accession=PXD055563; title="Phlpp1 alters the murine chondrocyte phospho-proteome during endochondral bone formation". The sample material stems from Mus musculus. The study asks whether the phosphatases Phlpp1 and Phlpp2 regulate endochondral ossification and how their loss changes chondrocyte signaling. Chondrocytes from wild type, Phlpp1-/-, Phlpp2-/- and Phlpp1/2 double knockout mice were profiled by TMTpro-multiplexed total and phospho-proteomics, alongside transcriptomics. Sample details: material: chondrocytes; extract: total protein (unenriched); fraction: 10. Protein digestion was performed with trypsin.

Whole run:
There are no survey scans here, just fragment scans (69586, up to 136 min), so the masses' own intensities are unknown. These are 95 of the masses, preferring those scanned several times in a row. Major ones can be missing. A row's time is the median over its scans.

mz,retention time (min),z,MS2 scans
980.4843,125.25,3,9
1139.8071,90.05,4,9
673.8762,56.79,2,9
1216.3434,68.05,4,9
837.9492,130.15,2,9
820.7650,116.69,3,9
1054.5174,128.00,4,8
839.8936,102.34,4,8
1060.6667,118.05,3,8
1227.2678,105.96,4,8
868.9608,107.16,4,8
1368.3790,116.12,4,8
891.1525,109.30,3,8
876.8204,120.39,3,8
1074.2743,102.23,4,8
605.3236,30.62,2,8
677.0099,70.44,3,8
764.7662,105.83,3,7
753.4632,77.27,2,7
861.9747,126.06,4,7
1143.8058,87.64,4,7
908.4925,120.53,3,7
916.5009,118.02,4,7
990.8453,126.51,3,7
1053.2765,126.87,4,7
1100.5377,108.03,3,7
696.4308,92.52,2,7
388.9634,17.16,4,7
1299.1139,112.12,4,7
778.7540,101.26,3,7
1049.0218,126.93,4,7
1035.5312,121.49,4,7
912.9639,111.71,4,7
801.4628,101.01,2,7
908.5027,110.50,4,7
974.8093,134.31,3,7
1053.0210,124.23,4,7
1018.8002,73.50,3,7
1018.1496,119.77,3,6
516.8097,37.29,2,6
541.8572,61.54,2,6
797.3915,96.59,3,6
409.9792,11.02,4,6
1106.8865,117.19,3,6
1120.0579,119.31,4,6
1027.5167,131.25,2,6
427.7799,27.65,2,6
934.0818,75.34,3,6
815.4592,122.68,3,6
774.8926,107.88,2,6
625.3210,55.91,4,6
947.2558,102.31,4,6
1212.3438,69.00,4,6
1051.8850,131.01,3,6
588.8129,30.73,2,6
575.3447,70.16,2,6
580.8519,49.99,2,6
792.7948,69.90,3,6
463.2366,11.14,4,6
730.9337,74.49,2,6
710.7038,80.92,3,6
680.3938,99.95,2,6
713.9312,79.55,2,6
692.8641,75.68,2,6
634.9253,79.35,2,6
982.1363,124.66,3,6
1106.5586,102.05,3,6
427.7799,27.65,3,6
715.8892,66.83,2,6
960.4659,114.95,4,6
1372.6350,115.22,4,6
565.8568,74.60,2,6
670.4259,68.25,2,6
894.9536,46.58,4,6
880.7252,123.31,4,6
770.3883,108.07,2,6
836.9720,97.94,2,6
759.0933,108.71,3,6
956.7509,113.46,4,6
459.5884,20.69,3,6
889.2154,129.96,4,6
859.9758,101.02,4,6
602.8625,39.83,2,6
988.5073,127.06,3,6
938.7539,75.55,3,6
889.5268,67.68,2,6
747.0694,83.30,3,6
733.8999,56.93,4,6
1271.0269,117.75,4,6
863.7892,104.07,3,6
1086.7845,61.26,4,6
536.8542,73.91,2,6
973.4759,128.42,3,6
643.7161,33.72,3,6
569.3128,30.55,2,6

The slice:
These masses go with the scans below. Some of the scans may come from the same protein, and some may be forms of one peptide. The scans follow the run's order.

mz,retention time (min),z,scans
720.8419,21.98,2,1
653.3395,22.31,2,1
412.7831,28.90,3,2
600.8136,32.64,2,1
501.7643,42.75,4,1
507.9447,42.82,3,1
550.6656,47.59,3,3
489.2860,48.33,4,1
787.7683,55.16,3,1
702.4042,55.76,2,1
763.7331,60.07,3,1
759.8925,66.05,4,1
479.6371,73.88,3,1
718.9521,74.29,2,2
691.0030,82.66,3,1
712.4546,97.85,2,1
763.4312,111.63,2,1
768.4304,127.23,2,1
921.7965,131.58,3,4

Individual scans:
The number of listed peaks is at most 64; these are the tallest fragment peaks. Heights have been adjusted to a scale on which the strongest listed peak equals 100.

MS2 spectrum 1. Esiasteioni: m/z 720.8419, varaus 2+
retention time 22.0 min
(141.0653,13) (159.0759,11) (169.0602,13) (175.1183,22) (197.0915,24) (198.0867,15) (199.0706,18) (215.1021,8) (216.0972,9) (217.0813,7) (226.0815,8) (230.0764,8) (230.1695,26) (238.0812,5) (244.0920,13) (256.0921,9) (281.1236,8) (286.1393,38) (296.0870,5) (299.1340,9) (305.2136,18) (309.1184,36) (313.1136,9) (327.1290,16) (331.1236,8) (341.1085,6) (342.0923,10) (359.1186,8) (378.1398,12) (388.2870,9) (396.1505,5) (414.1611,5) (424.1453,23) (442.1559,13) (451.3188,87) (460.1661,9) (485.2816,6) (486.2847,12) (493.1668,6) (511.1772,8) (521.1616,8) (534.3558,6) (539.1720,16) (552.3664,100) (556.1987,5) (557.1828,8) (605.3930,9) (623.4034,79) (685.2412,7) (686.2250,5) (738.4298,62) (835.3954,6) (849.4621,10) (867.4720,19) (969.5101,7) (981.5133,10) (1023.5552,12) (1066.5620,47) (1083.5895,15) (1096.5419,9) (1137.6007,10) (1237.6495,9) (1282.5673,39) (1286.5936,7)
Labelled peaks: [(451.3188, "y1+"), (552.3664, "y2+"), (623.4034, "y3+"), (738.4298, "y4+"), (867.4720, "y5+"), (981.5133, "y6+"), (1096.5419, "y7+"), (244.0920, "b3+"), (460.1661, "b5+"), (534.3558, "y2-H2O+"), (605.3930, "y3-H2O+"), (849.4621, "y5-H2O+"), (169.0602, "b2-H2O+"), (226.0815, "b3-H2O+"), (327.1290, "b4-H2O+"), (442.1559, "b5-H2O+"), (556.1987, "b6-H2O+"), (557.1828, "b6-NH3+"), (685.2412, "b7-H2O+"), (686.2250, "b7-NH3+"), (159.0759, "a2+"), (216.0972, "a3+"), (199.0706, "TD-H2O internal"), (217.0813, "TD internal"), (230.0764, "DN internal"), (313.1136, "TDN-H2O internal"), (331.1236, "TDN internal"), (341.1085, "DNE-H2O internal"), (359.1186, "DNE internal"), (305.2136, "whole tag")]
Candidates, best first:
- EGGTDNEDATK[TMTpro]	99%
Source protein: Cingulin-like protein 1 (Cgnl1, Q6AW69)

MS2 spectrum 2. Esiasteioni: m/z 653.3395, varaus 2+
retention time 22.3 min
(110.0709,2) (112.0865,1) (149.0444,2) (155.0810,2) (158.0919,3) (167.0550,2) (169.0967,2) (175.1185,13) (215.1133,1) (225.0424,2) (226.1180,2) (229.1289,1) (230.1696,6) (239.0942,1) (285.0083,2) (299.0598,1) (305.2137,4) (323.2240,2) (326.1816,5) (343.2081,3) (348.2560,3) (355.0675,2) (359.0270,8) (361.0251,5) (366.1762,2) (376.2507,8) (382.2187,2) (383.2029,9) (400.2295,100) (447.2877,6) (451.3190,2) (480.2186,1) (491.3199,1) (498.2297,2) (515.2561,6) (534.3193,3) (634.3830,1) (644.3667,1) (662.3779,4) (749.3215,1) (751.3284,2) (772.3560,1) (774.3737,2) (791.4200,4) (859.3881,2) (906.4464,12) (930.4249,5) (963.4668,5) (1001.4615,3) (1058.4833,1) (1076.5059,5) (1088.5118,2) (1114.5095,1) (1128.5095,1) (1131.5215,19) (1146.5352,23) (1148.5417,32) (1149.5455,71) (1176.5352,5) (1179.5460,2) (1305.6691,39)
Labelled peaks: [(175.1185, "y1+"), (343.2081, "y3+"), (400.2295, "y4+"), (515.2561, "y5+"), (772.3560, "y7+"), (859.3881, "y8+"), (930.4249, "y9+"), (376.2507, "b1+"), (447.2877, "b2+"), (534.3193, "b3+"), (662.3779, "b4+"), (791.4200, "b5+"), (906.4464, "b6+"), (963.4668, "b7+"), (158.0919, "y1-NH3+"), (229.1289, "y2-NH3+"), (326.1816, "y3-NH3+"), (382.2187, "y4-H2O+"), (383.2029, "y4-NH3+"), (498.2297, "y5-NH3+"), (644.3667, "b4-H2O+"), (348.2560, "a1+"), (634.3830, "a4+"), (1305.6691, "parent+"), (155.0810, "GP internal"), (169.0967, "PA internal"), (226.1180, "GPA internal"), (112.0865, "imm. R-NH3"), (305.2137, "whole tag")]
Candidates, best first:
- [TMTpro]-AASQEDGPAR	99%
Source protein: Tensin 3 (Tns3, A0A5F8MPF2)

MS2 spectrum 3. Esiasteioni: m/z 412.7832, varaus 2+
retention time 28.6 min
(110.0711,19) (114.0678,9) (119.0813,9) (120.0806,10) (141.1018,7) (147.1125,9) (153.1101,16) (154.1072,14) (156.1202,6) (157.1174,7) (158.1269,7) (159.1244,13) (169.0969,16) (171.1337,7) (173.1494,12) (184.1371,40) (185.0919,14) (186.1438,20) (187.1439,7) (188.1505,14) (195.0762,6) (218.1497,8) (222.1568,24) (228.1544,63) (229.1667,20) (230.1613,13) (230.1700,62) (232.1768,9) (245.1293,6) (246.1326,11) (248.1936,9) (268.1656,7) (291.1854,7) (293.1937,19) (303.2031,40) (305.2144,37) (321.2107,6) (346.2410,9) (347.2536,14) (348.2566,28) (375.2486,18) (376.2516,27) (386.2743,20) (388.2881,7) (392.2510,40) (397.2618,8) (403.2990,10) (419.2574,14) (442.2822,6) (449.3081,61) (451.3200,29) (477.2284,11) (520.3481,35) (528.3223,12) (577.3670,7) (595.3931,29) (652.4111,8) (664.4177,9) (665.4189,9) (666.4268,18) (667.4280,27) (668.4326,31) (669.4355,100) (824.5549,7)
Labelled peaks: no assignments
Candidates, best first: no reliable match

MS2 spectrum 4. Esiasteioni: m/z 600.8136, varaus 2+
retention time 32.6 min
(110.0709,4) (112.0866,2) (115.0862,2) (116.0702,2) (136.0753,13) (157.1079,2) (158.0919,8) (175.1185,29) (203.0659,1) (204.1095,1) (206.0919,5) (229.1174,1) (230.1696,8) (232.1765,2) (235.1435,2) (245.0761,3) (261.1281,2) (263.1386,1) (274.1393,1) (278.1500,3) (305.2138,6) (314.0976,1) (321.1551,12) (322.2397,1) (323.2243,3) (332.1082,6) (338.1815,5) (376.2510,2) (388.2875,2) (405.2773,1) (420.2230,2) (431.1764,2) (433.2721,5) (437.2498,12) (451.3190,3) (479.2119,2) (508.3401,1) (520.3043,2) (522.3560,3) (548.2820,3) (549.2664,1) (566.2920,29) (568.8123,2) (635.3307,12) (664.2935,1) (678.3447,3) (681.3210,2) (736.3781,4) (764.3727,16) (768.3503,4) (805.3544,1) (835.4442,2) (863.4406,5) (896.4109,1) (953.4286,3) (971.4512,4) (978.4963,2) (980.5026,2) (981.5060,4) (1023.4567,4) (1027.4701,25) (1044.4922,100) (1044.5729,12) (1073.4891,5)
Labelled peaks: [(175.1185, "y1+"), (338.1815, "y2+"), (437.2498, "y3+"), (566.2920, "y4+"), (681.3210, "y5+"), (768.3503, "y6+"), (433.2721, "b1+"), (520.3043, "b2+"), (635.3307, "b3+"), (764.3727, "b4+"), (863.4406, "b5+"), (157.1079, "y1-H2O+"), (158.0919, "y1-NH3+"), (321.1551, "y2-NH3+"), (420.2230, "y3-NH3+"), (548.2820, "y4-H2O+"), (549.2664, "y4-NH3+"), (664.2935, "y5-NH3+"), (405.2773, "a1+"), (736.3781, "a4+"), (835.4442, "a5+"), (314.0976, "SDE-H2O internal"), (332.1082, "SDE internal"), (431.1764, "SDEV internal"), (112.0866, "imm. R-NH3"), (136.0753, "imm. Y"), (305.2138, "whole tag")]
Candidates, best first:
- [TMTpro]-QSDEVYR	99%
Source protein: Pre-mRNA-processing factor 39 (Prpf39, Q8K2Z2)

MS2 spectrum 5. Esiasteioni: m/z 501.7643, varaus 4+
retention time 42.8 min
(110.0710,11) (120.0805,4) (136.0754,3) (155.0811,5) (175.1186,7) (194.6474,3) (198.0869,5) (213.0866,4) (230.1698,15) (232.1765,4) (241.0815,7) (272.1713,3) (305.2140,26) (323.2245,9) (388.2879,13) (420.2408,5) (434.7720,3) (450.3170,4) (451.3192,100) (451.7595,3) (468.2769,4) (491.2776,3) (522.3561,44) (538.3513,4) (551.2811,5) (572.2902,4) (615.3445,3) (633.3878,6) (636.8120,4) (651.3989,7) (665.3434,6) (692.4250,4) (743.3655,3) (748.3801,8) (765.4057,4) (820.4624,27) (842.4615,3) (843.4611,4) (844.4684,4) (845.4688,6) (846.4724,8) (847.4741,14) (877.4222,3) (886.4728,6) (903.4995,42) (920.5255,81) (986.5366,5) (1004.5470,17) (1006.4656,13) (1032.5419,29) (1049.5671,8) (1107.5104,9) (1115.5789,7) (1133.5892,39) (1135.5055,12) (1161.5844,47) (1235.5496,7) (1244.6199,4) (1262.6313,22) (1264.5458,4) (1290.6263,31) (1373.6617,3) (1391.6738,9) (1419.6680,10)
Labelled peaks: no assignments
Candidates, best first: unassigned

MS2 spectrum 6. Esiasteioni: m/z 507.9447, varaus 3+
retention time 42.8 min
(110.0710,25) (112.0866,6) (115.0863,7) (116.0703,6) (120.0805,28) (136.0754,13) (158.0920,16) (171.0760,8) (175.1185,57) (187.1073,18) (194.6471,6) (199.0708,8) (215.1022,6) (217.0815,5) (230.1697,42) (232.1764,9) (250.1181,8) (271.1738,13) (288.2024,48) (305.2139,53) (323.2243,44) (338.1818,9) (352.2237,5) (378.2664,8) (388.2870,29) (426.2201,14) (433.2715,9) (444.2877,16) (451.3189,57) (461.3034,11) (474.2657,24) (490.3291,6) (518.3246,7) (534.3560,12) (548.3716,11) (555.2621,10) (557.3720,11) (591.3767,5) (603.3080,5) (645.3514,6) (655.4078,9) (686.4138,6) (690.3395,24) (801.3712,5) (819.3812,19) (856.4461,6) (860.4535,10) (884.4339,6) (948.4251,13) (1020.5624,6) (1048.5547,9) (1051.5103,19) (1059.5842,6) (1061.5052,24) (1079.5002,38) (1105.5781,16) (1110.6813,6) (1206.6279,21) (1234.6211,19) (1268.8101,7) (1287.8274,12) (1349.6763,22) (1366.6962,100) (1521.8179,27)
Labelled peaks: [(175.1185, "y1+"), (288.2024, "y2+"), (474.2657, "y4+"), (603.3080, "y5+"), (690.3395, "y6+"), (819.3812, "y7+"), (948.4251, "y8+"), (1061.5052, "y9+"), (352.2237, "b3++"), (1048.5547, "b6+"), (1105.5781, "b7+"), (1234.6211, "b8+"), (158.0920, "y1-NH3+"), (271.1738, "y2-NH3+"), (801.3712, "y7-H2O+"), (557.3720, "b2-NH3+"), (686.4138, "b3-NH3+"), (1020.5624, "a6+"), (1206.6279, "a8+"), (1521.8179, "parent+"), (112.0866, "imm. R-NH3"), (305.2139, "whole tag")]
Candidates, best first:
- [TMTpro]-RLEESEGELR	99%
Source protein: Cingulin-like protein 1 (Cgnl1, Q6AW69)

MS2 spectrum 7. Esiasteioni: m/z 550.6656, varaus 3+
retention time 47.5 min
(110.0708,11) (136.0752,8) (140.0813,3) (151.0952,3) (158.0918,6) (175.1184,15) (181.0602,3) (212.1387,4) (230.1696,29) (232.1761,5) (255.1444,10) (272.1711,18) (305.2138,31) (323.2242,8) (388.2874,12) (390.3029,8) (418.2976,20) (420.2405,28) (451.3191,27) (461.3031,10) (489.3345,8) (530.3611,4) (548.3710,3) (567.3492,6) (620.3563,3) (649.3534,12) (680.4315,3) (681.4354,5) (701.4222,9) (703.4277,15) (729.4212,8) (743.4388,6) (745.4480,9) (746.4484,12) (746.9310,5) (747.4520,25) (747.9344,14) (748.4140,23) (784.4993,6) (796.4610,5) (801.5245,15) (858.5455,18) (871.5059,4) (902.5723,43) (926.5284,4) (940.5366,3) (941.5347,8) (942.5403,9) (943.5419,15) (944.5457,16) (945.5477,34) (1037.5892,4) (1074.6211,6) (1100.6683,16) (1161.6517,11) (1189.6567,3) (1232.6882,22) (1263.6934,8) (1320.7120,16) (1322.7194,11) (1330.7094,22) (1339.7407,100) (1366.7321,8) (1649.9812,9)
Labelled peaks: [(175.1184, "y1+"), (272.1711, "y2+"), (801.5245, "y4+"), (902.5723, "y5+"), (1074.6211, "y7+"), (1161.6517, "y8+"), (1232.6882, "y9+"), (418.2976, "b1+"), (489.3345, "b2+"), (748.4140, "b5+"), (158.0918, "y1-NH3+"), (255.1444, "y2-NH3+"), (784.4993, "y4-NH3+"), (390.3029, "a1+"), (548.3710, "a3+"), (1649.9812, "parent+"), (305.2138, "whole tag")]
Candidates, best first:
- [TMTpro]-LASGDTPK[TMTpro]PR	99%
Source protein: Cingulin-like protein 1 (Cgnl1, Q6AW69)

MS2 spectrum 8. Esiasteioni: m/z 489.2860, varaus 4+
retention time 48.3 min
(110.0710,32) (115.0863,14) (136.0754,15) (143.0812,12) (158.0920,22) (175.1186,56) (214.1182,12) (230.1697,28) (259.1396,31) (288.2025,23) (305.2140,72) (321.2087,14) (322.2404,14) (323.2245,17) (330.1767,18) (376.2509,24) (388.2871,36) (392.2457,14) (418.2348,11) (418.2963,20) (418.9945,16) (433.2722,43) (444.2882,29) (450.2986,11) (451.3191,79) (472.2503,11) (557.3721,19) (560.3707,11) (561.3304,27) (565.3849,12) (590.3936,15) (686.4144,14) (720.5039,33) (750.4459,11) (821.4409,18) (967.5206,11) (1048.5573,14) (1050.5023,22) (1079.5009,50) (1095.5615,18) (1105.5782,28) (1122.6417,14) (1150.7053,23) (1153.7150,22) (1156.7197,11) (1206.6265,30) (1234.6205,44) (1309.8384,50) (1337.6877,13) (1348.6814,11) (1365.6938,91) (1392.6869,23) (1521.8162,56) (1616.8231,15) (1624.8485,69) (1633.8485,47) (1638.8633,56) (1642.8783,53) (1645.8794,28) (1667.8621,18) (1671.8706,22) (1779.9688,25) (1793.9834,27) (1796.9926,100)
Compared with scan 6, this peptide measures about 432.30 Da heavier. Recurring here: that scan's b6+, b7+ and b8+. Shifted by that mass: scan 6's y2+ to 720.5039 (y3+ here), y6+ to 1122.6417 (y7+ here).
Labelled peaks: [(451.3191, "y1+"), (720.5039, "y3+"), (1122.6417, "y7+"), (1048.5573, "b6+"), (1105.5782, "b7+"), (1234.6205, "b8+"), (590.3936, "y2-NH3+"), (557.3721, "b2-NH3+"), (686.4144, "b3-NH3+"), (1206.6265, "a8+"), (305.2140, "whole tag")]
Candidates, best first:
- [TMTpro]-RLEESEGELRK[TMTpro]	90%
Source protein: Cingulin-like protein 1 (Cgnl1, Q6AW69)

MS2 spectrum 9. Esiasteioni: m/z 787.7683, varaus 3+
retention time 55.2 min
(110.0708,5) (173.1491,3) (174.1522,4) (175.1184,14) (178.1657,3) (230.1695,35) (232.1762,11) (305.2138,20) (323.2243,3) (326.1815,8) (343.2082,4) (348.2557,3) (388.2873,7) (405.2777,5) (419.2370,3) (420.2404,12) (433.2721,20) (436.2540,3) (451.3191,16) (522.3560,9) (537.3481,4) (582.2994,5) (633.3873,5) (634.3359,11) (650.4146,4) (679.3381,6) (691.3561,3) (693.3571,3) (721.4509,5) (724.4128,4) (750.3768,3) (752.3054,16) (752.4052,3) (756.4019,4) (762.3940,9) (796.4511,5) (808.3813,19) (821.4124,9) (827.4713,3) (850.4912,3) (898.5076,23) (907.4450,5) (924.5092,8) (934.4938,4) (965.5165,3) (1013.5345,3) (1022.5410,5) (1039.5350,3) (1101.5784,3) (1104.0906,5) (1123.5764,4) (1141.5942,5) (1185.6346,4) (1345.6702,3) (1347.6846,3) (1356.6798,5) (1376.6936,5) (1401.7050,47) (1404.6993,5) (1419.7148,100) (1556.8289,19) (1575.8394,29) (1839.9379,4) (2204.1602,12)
Labelled peaks: [(451.3191, "y1+"), (522.3560, "y2+"), (650.4146, "y3+"), (721.4509, "y4+"), (850.4912, "y5+"), (965.5165, "y6+"), (1022.5410, "y7+"), (433.2721, "b1+"), (693.3571, "b3+"), (808.3813, "b4+"), (907.4450, "b5+"), (756.4019, "b8++"), (1839.9379, "b11+"), (633.3873, "y3-NH3+"), (405.2777, "a1+"), (305.2138, "whole tag")]
Candidates, best first:
- [TMTpro]-QMEDVK[TMTpro]GDEAQAK[TMTpro]	99%
Source protein: Cingulin-like protein 1 (Cgnl1, Q6AW69)

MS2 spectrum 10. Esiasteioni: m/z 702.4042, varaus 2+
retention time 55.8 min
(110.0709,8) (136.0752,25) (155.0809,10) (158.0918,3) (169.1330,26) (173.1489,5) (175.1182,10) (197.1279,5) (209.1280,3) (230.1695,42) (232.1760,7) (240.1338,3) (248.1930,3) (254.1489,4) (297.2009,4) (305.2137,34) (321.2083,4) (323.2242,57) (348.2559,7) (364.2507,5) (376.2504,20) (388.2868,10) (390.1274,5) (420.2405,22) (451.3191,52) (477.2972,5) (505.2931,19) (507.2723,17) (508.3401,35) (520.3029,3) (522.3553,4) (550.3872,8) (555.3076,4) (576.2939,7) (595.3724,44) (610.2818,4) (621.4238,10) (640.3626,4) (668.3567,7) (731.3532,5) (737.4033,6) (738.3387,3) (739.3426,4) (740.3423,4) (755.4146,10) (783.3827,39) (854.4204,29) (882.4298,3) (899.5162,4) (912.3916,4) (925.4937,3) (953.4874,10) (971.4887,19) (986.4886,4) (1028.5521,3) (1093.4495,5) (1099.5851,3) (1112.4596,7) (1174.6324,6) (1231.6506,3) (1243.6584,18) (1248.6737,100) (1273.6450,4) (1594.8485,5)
Labelled peaks: [(451.3191, "y1+"), (550.3872, "y2+"), (621.4238, "y3+"), (899.5162, "y5+"), (1028.5521, "y6+"), (376.2504, "b1+"), (505.2931, "b2+"), (668.3567, "b3+"), (783.3827, "b4+"), (854.4204, "b5+"), (953.4874, "b6+"), (348.2559, "a1+"), (477.2972, "a2+"), (640.3626, "a3+"), (925.4937, "a6+"), (136.0752, "imm. Y"), (305.2137, "whole tag")]
Candidates, best first:
- [TMTpro]-AEYDAVK[TMTpro]	99%
Source protein: Nesprin-3 (Syne3, Q4FZC9)

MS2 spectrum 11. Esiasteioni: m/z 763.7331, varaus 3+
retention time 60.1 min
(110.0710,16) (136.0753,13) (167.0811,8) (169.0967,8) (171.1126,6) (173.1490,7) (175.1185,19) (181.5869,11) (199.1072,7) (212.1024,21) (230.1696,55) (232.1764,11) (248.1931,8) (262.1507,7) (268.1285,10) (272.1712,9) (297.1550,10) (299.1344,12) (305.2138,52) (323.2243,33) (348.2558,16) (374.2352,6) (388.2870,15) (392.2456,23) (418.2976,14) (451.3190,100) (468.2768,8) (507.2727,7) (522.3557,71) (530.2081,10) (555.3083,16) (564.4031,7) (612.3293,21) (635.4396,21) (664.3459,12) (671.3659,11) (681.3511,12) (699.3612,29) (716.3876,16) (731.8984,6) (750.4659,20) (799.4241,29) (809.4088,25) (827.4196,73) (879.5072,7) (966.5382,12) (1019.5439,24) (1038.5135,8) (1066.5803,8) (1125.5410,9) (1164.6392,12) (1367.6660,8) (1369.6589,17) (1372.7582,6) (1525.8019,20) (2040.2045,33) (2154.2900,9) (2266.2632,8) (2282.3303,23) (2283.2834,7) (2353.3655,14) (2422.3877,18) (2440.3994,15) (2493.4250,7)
Labelled peaks: [(451.3190, "y1+"), (522.3557, "y2+"), (635.4396, "y3+"), (750.4659, "y4+"), (879.5072, "y5+"), (966.5382, "y6+"), (1164.6392, "y8+"), (392.2456, "b1+"), (555.3083, "b2+"), (612.3293, "b3+"), (699.3612, "b4+"), (827.4196, "b5+"), (1038.5135, "b7+"), (1125.5410, "b8+"), (681.3511, "b4-H2O+"), (809.4088, "b5-H2O+"), (671.3659, "a4+"), (799.4241, "a5+"), (171.1126, "PT-CO internal"), (199.1072, "PT internal"), (212.1024, "PN internal"), (299.1344, "PNS internal"), (530.2081, "PTSED internal"), (136.0753, "imm. Y"), (305.2138, "whole tag")]
Candidates, best first:
- [TMTpro]-SYGSQPNSPTSEDLAK[TMTpro]	99%
Source protein: Cingulin-like protein 1 (Cgnl1, Q6AW69)

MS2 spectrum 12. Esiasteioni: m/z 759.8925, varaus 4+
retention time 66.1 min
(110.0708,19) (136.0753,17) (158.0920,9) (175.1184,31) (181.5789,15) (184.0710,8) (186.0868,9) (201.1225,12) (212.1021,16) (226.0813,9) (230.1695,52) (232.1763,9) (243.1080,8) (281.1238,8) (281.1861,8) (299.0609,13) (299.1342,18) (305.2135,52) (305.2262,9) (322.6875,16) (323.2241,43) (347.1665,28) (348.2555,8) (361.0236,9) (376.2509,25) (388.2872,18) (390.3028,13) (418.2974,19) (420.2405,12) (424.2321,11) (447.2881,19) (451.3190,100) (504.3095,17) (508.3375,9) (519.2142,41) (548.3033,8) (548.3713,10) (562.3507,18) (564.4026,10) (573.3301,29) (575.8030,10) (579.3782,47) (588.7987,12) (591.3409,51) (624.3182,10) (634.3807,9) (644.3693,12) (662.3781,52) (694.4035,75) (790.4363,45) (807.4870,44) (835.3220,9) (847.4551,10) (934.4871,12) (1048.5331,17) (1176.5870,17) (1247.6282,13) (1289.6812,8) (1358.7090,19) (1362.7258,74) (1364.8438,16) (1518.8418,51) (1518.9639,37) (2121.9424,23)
Labelled peaks: [(451.3190, "y1+"), (579.3782, "y2+"), (694.4035, "y3+"), (807.4870, "y4+"), (376.2509, "b1+"), (447.2881, "b2+"), (504.3095, "b3+"), (591.3409, "b4+"), (662.3781, "b5+"), (790.4363, "b6+"), (847.4551, "b7+"), (934.4871, "b8+"), (1048.5331, "b9+"), (1176.5870, "b10+"), (1247.6282, "b11+"), (562.3507, "y2-NH3+"), (573.3301, "b4-H2O+"), (644.3693, "b5-H2O+"), (348.2555, "a1+"), (634.3807, "a5+"), (158.0920, "QG-CO internal"), (186.0868, "QG internal"), (201.1225, "SL internal"), (212.1021, "PN internal"), (243.1080, "NQ internal"), (281.1238, "PNS-H2O internal"), (299.1342, "PNS internal"), (305.2135, "whole tag")]
Candidates, best first:
- [TMTpro]-AAGSAQGSNQAPNSPSEGNSLLDQK[TMTpro]	99%
Source protein: Cingulin-like protein 1 (Cgnl1, Q6AW69)

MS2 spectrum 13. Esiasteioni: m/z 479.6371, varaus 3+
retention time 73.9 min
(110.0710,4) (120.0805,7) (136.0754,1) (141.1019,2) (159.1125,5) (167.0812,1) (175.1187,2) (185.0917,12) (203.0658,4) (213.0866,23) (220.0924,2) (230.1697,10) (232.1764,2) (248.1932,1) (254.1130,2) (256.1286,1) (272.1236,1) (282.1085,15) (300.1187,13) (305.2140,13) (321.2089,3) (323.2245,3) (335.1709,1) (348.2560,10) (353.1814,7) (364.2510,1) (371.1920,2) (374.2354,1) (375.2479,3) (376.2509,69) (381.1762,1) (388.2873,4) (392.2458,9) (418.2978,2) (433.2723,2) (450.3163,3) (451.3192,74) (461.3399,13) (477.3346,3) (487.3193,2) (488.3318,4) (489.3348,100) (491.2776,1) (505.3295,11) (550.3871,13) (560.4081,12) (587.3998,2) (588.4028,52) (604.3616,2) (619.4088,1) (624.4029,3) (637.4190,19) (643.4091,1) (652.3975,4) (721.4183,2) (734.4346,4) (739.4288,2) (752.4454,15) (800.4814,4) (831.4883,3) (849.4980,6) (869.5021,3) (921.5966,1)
Labelled peaks: [(451.3192, "y1+"), (550.3871, "y2+"), (637.4190, "y3+"), (752.4454, "y4+"), (849.4980, "y5+"), (376.2509, "b1+"), (489.3348, "b2+"), (588.4028, "b3+"), (800.4814, "b5+"), (619.4088, "y3-H2O+"), (734.4346, "y4-H2O+"), (831.4883, "y5-H2O+"), (869.5021, "b6-H2O+"), (348.2560, "a1+"), (461.3399, "a2+"), (560.4081, "a3+"), (185.0917, "PD-CO internal"), (203.0658, "DS internal"), (213.0866, "PD internal"), (282.1085, "PDS-H2O internal"), (300.1187, "PDS internal"), (305.2140, "whole tag")]
Candidates, best first:
- [TMTpro]-ALVPDSVK[TMTpro]	99%
Source protein: Transcription and mRNA export factor ENY2 (Eny2, Q9JIX0)

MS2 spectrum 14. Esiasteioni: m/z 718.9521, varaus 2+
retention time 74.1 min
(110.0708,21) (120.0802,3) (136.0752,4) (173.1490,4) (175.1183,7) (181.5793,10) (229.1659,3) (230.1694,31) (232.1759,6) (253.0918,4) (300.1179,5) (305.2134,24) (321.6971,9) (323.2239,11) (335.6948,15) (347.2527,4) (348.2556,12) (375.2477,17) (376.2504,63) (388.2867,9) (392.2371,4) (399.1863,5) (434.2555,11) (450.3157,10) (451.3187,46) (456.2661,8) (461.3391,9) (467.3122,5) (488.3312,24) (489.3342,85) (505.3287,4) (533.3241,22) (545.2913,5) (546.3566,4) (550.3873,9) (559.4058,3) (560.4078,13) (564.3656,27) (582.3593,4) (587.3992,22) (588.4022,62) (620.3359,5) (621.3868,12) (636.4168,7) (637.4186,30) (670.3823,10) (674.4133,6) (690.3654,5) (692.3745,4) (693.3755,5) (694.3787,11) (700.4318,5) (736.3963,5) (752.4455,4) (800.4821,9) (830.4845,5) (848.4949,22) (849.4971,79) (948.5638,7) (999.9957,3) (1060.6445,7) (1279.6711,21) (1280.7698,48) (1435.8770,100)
Same neutral mass as scan 13, in a different charge state and at about the same time. Recurring here: that scan's b2+, b3+, b5+, y1+, y2+, y3+, y4+ and y5+.
Labelled peaks: [(451.3187, "y1+"), (550.3873, "y2+"), (637.4186, "y3+"), (752.4455, "y4+"), (849.4971, "y5+"), (948.5638, "y6+"), (376.2504, "b1+"), (489.3342, "b2+"), (588.4022, "b3+"), (800.4821, "b5+"), (348.2556, "a1+"), (461.3391, "a2+"), (560.4078, "a3+"), (300.1179, "PDS internal"), (399.1863, "VPDS internal"), (305.2134, "whole tag")]
Candidates, best first:
- [TMTpro]-ALVPDSVK[TMTpro]	99%
Source protein: Transcription and mRNA export factor ENY2 (Eny2, Q9JIX0)

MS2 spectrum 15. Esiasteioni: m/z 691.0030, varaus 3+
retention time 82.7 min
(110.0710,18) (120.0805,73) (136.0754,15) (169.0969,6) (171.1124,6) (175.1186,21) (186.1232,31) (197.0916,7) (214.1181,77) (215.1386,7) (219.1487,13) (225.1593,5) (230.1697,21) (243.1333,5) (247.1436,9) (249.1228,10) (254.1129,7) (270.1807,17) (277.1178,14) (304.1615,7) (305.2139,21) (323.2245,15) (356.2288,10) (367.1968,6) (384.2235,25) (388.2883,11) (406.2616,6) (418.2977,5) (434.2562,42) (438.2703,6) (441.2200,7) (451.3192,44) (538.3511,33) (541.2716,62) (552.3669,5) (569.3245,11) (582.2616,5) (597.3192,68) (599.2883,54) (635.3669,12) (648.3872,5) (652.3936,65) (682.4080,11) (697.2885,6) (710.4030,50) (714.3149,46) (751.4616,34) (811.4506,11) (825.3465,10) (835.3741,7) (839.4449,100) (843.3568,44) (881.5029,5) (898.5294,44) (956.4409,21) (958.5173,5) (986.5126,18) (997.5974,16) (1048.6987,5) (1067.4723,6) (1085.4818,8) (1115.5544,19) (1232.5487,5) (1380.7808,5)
Labelled peaks: [(175.1186, "y1+"), (304.1615, "y2+"), (441.2200, "y3+"), (599.2883, "y5+"), (714.3149, "y6+"), (843.3568, "y7+"), (956.4409, "y8+"), (1085.4818, "y9+"), (1232.5487, "y10+"), (434.2562, "b1+"), (597.3192, "b2+"), (710.4030, "b3+"), (839.4449, "b4+"), (986.5126, "b5+"), (1115.5544, "b6+"), (582.2616, "y5-NH3+"), (697.2885, "y6-NH3+"), (825.3465, "y7-H2O+"), (1067.4723, "y9-H2O+"), (406.2616, "a1+"), (569.3245, "a2+"), (682.4080, "a3+"), (811.4506, "a4+"), (958.5173, "a5+"), (215.1386, "LE-CO internal"), (243.1333, "LE internal"), (249.1228, "EF-CO internal"), (277.1178, "EF internal"), (110.0710, "imm. H"), (120.0805, "imm. F"), (136.0754, "imm. Y"), (305.2139, "whole tag")]
Candidates, best first:
- [TMTpro]-EYLEFEIEN[Deamidated]GTHER	99%
Source protein: Pre-mRNA-processing factor 39 (Prpf39, Q8K2Z2)

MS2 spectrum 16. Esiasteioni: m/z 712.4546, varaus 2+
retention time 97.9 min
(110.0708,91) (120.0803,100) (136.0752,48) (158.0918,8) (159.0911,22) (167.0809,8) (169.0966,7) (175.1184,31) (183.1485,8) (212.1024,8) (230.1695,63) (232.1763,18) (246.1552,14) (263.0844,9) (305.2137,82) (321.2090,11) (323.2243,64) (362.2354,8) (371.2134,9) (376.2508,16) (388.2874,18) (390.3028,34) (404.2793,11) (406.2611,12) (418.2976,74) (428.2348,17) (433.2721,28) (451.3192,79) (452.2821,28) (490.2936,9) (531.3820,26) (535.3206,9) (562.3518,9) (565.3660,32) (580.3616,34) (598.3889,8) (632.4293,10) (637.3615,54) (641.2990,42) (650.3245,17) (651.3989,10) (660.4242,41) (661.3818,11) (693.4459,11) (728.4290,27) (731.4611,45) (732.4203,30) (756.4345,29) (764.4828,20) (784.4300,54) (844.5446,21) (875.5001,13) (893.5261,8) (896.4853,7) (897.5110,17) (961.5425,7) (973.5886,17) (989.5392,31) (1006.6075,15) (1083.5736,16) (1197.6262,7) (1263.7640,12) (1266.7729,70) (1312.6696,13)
Labelled peaks: [(451.3192, "y1+"), (580.3616, "y2+"), (693.4459, "y3+"), (764.4828, "y4+"), (893.5261, "y5+"), (1006.6075, "y6+"), (418.2976, "b1+"), (531.3820, "b2+"), (660.4242, "b3+"), (731.4611, "b4+"), (844.5446, "b5+"), (973.5886, "b6+"), (562.3518, "y2-H2O+"), (390.3028, "a1+"), (632.4293, "a3+"), (305.2137, "whole tag")]
Candidates, best first:
- [TMTpro]-LLEAIEK[TMTpro]	90%
- [TMTpro]-LLEALEK[TMTpro]	5%
I/L variants: identical fragment masses.
Source protein: Pre-mRNA-processing factor 39 (Prpf39, Q8K2Z2) (or a close relative)

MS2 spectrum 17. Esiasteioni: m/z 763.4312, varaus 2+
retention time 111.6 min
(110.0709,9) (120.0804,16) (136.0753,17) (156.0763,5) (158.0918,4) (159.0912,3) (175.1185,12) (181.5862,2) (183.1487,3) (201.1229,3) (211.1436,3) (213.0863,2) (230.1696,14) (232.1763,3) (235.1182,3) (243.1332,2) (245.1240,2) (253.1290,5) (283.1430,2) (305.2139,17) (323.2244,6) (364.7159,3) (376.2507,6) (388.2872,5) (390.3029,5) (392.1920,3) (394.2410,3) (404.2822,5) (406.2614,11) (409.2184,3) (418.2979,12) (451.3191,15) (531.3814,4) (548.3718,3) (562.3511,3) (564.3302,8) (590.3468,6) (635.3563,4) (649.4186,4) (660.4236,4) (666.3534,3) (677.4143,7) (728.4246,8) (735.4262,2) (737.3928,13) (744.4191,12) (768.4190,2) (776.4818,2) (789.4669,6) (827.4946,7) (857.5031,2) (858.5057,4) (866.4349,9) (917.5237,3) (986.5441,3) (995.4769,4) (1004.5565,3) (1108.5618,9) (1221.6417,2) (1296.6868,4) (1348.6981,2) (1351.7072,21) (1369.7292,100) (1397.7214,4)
Labelled peaks: [(175.1185, "y1+"), (409.2184, "y3+"), (666.3534, "y6+"), (737.3928, "y7+"), (866.4349, "y8+"), (995.4769, "y9+"), (1108.5618, "y10+"), (418.2979, "b1+"), (531.3814, "b2+"), (660.4236, "b3+"), (789.4669, "b4+"), (917.5237, "b6+"), (1004.5565, "b7+"), (158.0918, "y1-NH3+"), (245.1240, "y2-NH3+"), (392.1920, "y3-NH3+"), (986.5441, "b7-H2O+"), (390.3029, "a1+"), (120.0804, "imm. F"), (305.2139, "whole tag")]
Candidates, best first:
- [TMTpro]-LLEEAGSLFSR	99%
Source protein: Nesprin-3 (Syne3, Q4FZC9)

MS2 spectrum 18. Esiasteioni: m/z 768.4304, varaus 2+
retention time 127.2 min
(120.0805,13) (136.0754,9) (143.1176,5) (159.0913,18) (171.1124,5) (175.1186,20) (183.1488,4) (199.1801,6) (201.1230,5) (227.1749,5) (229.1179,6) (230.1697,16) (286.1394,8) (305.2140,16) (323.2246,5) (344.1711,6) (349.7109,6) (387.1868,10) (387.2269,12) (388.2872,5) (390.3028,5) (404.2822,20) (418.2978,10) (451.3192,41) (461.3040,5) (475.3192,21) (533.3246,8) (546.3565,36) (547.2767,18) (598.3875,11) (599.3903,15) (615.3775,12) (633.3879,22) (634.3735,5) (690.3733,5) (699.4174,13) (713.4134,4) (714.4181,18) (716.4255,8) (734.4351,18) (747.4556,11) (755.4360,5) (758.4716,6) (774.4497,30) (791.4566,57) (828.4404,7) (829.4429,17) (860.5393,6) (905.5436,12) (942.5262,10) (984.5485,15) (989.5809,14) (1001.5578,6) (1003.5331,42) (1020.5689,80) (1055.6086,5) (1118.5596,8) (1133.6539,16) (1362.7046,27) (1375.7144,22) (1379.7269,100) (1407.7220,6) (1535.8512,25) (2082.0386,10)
Labelled peaks: [(175.1186, "y1+"), (547.2767, "y3+"), (1003.5331, "y7+"), (1118.5596, "y8+"), (418.2978, "b1+"), (533.3246, "b2+"), (634.3735, "b3+"), (747.4556, "b4+"), (860.5393, "b5+"), (989.5809, "b6+"), (344.1711, "y2-NH3+"), (390.3028, "a1+"), (1535.8512, "parent+"), (159.0913, "imm. W"), (305.2140, "whole tag")]
Candidates, best first:
- [TMTpro]-LDTLLEWWR	99%
Source protein: Transmembrane protein 168 (Tmem168, Q91VX9)

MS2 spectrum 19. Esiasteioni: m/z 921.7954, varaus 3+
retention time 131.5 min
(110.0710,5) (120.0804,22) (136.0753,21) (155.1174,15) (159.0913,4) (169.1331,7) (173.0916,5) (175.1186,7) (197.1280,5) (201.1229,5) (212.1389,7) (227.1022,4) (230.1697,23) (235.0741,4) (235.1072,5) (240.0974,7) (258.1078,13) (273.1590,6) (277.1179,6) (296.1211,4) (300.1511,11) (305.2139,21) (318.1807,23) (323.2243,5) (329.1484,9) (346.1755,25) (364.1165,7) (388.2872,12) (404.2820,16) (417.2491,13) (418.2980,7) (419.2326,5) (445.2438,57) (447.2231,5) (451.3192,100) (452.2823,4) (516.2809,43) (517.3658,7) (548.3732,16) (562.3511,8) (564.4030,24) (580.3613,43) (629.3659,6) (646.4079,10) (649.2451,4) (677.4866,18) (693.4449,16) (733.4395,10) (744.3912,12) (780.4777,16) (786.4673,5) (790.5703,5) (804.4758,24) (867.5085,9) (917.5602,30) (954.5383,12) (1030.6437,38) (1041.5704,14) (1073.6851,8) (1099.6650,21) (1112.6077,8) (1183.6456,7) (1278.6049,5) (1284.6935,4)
Labelled peaks: no assignments
Candidates, best first: not identified

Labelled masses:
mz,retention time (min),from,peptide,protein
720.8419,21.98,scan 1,EGGTDNEDATK[TMTpro],Cgnl1
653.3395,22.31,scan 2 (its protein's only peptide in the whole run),[TMTpro]-AASQEDGPAR,Tns3 (rests on one peptide)
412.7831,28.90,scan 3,unlabelled,-
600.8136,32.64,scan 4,[TMTpro]-QSDEVYR,Prpf39
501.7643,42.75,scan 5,unlabelled,-
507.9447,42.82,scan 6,[TMTpro]-RLEESEGELR,Cgnl1
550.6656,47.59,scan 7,[TMTpro]-LASGDTPK[TMTpro]PR,Cgnl1
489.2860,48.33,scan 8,[TMTpro]-RLEESEGELRK[TMTpro],Cgnl1
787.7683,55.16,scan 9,[TMTpro]-QMEDVK[TMTpro]GDEAQAK[TMTpro],Cgnl1
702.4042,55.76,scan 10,[TMTpro]-AEYDAVK[TMTpro],Syne3
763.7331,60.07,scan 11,[TMTpro]-SYGSQPNSPTSEDLAK[TMTpro],Cgnl1
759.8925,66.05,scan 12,[TMTpro]-AAGSAQGSNQAPNSPSEGNSLLDQK[TMTpro],Cgnl1
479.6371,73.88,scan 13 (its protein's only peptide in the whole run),[TMTpro]-ALVPDSVK[TMTpro],Eny2 (rests on one peptide)
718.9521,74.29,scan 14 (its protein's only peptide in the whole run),[TMTpro]-ALVPDSVK[TMTpro],Eny2 (rests on one peptide)
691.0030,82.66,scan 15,[TMTpro]-EYLEFEIEN[Deamidated]GTHER,Prpf39
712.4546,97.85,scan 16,[TMTpro]-LLEAIEK[TMTpro],Prpf39 (or a close relative)
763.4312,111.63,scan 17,[TMTpro]-LLEEAGSLFSR,Syne3
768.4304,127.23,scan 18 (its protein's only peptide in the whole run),[TMTpro]-LDTLLEWWR,Tmem168 (rests on one peptide)
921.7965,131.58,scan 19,unlabelled,-

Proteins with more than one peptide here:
- Scans 1, 6, 7, 8, 9, 11 and 12: 7 peptides of Cingulin-like protein 1 (Cgnl1, Q6AW69). These scans cover residues 21-30, 196-211, 561-571, 588-612, 667-677 and 847-859 of its 1297 residues.
- Scans 4, 15 and 16: 3 peptides of Pre-mRNA-processing factor 39 (Prpf39, Q8K2Z2). These scans cover residues 145-151, 356-369 and 514-520 of its 665 residues. 1 of the peptides could also come from a close relative.
- Scans 10 and 17: 2 peptides of Nesprin-3 (Syne3, Q4FZC9). These scans cover residues 173-183 and 199-205 of its 975 residues.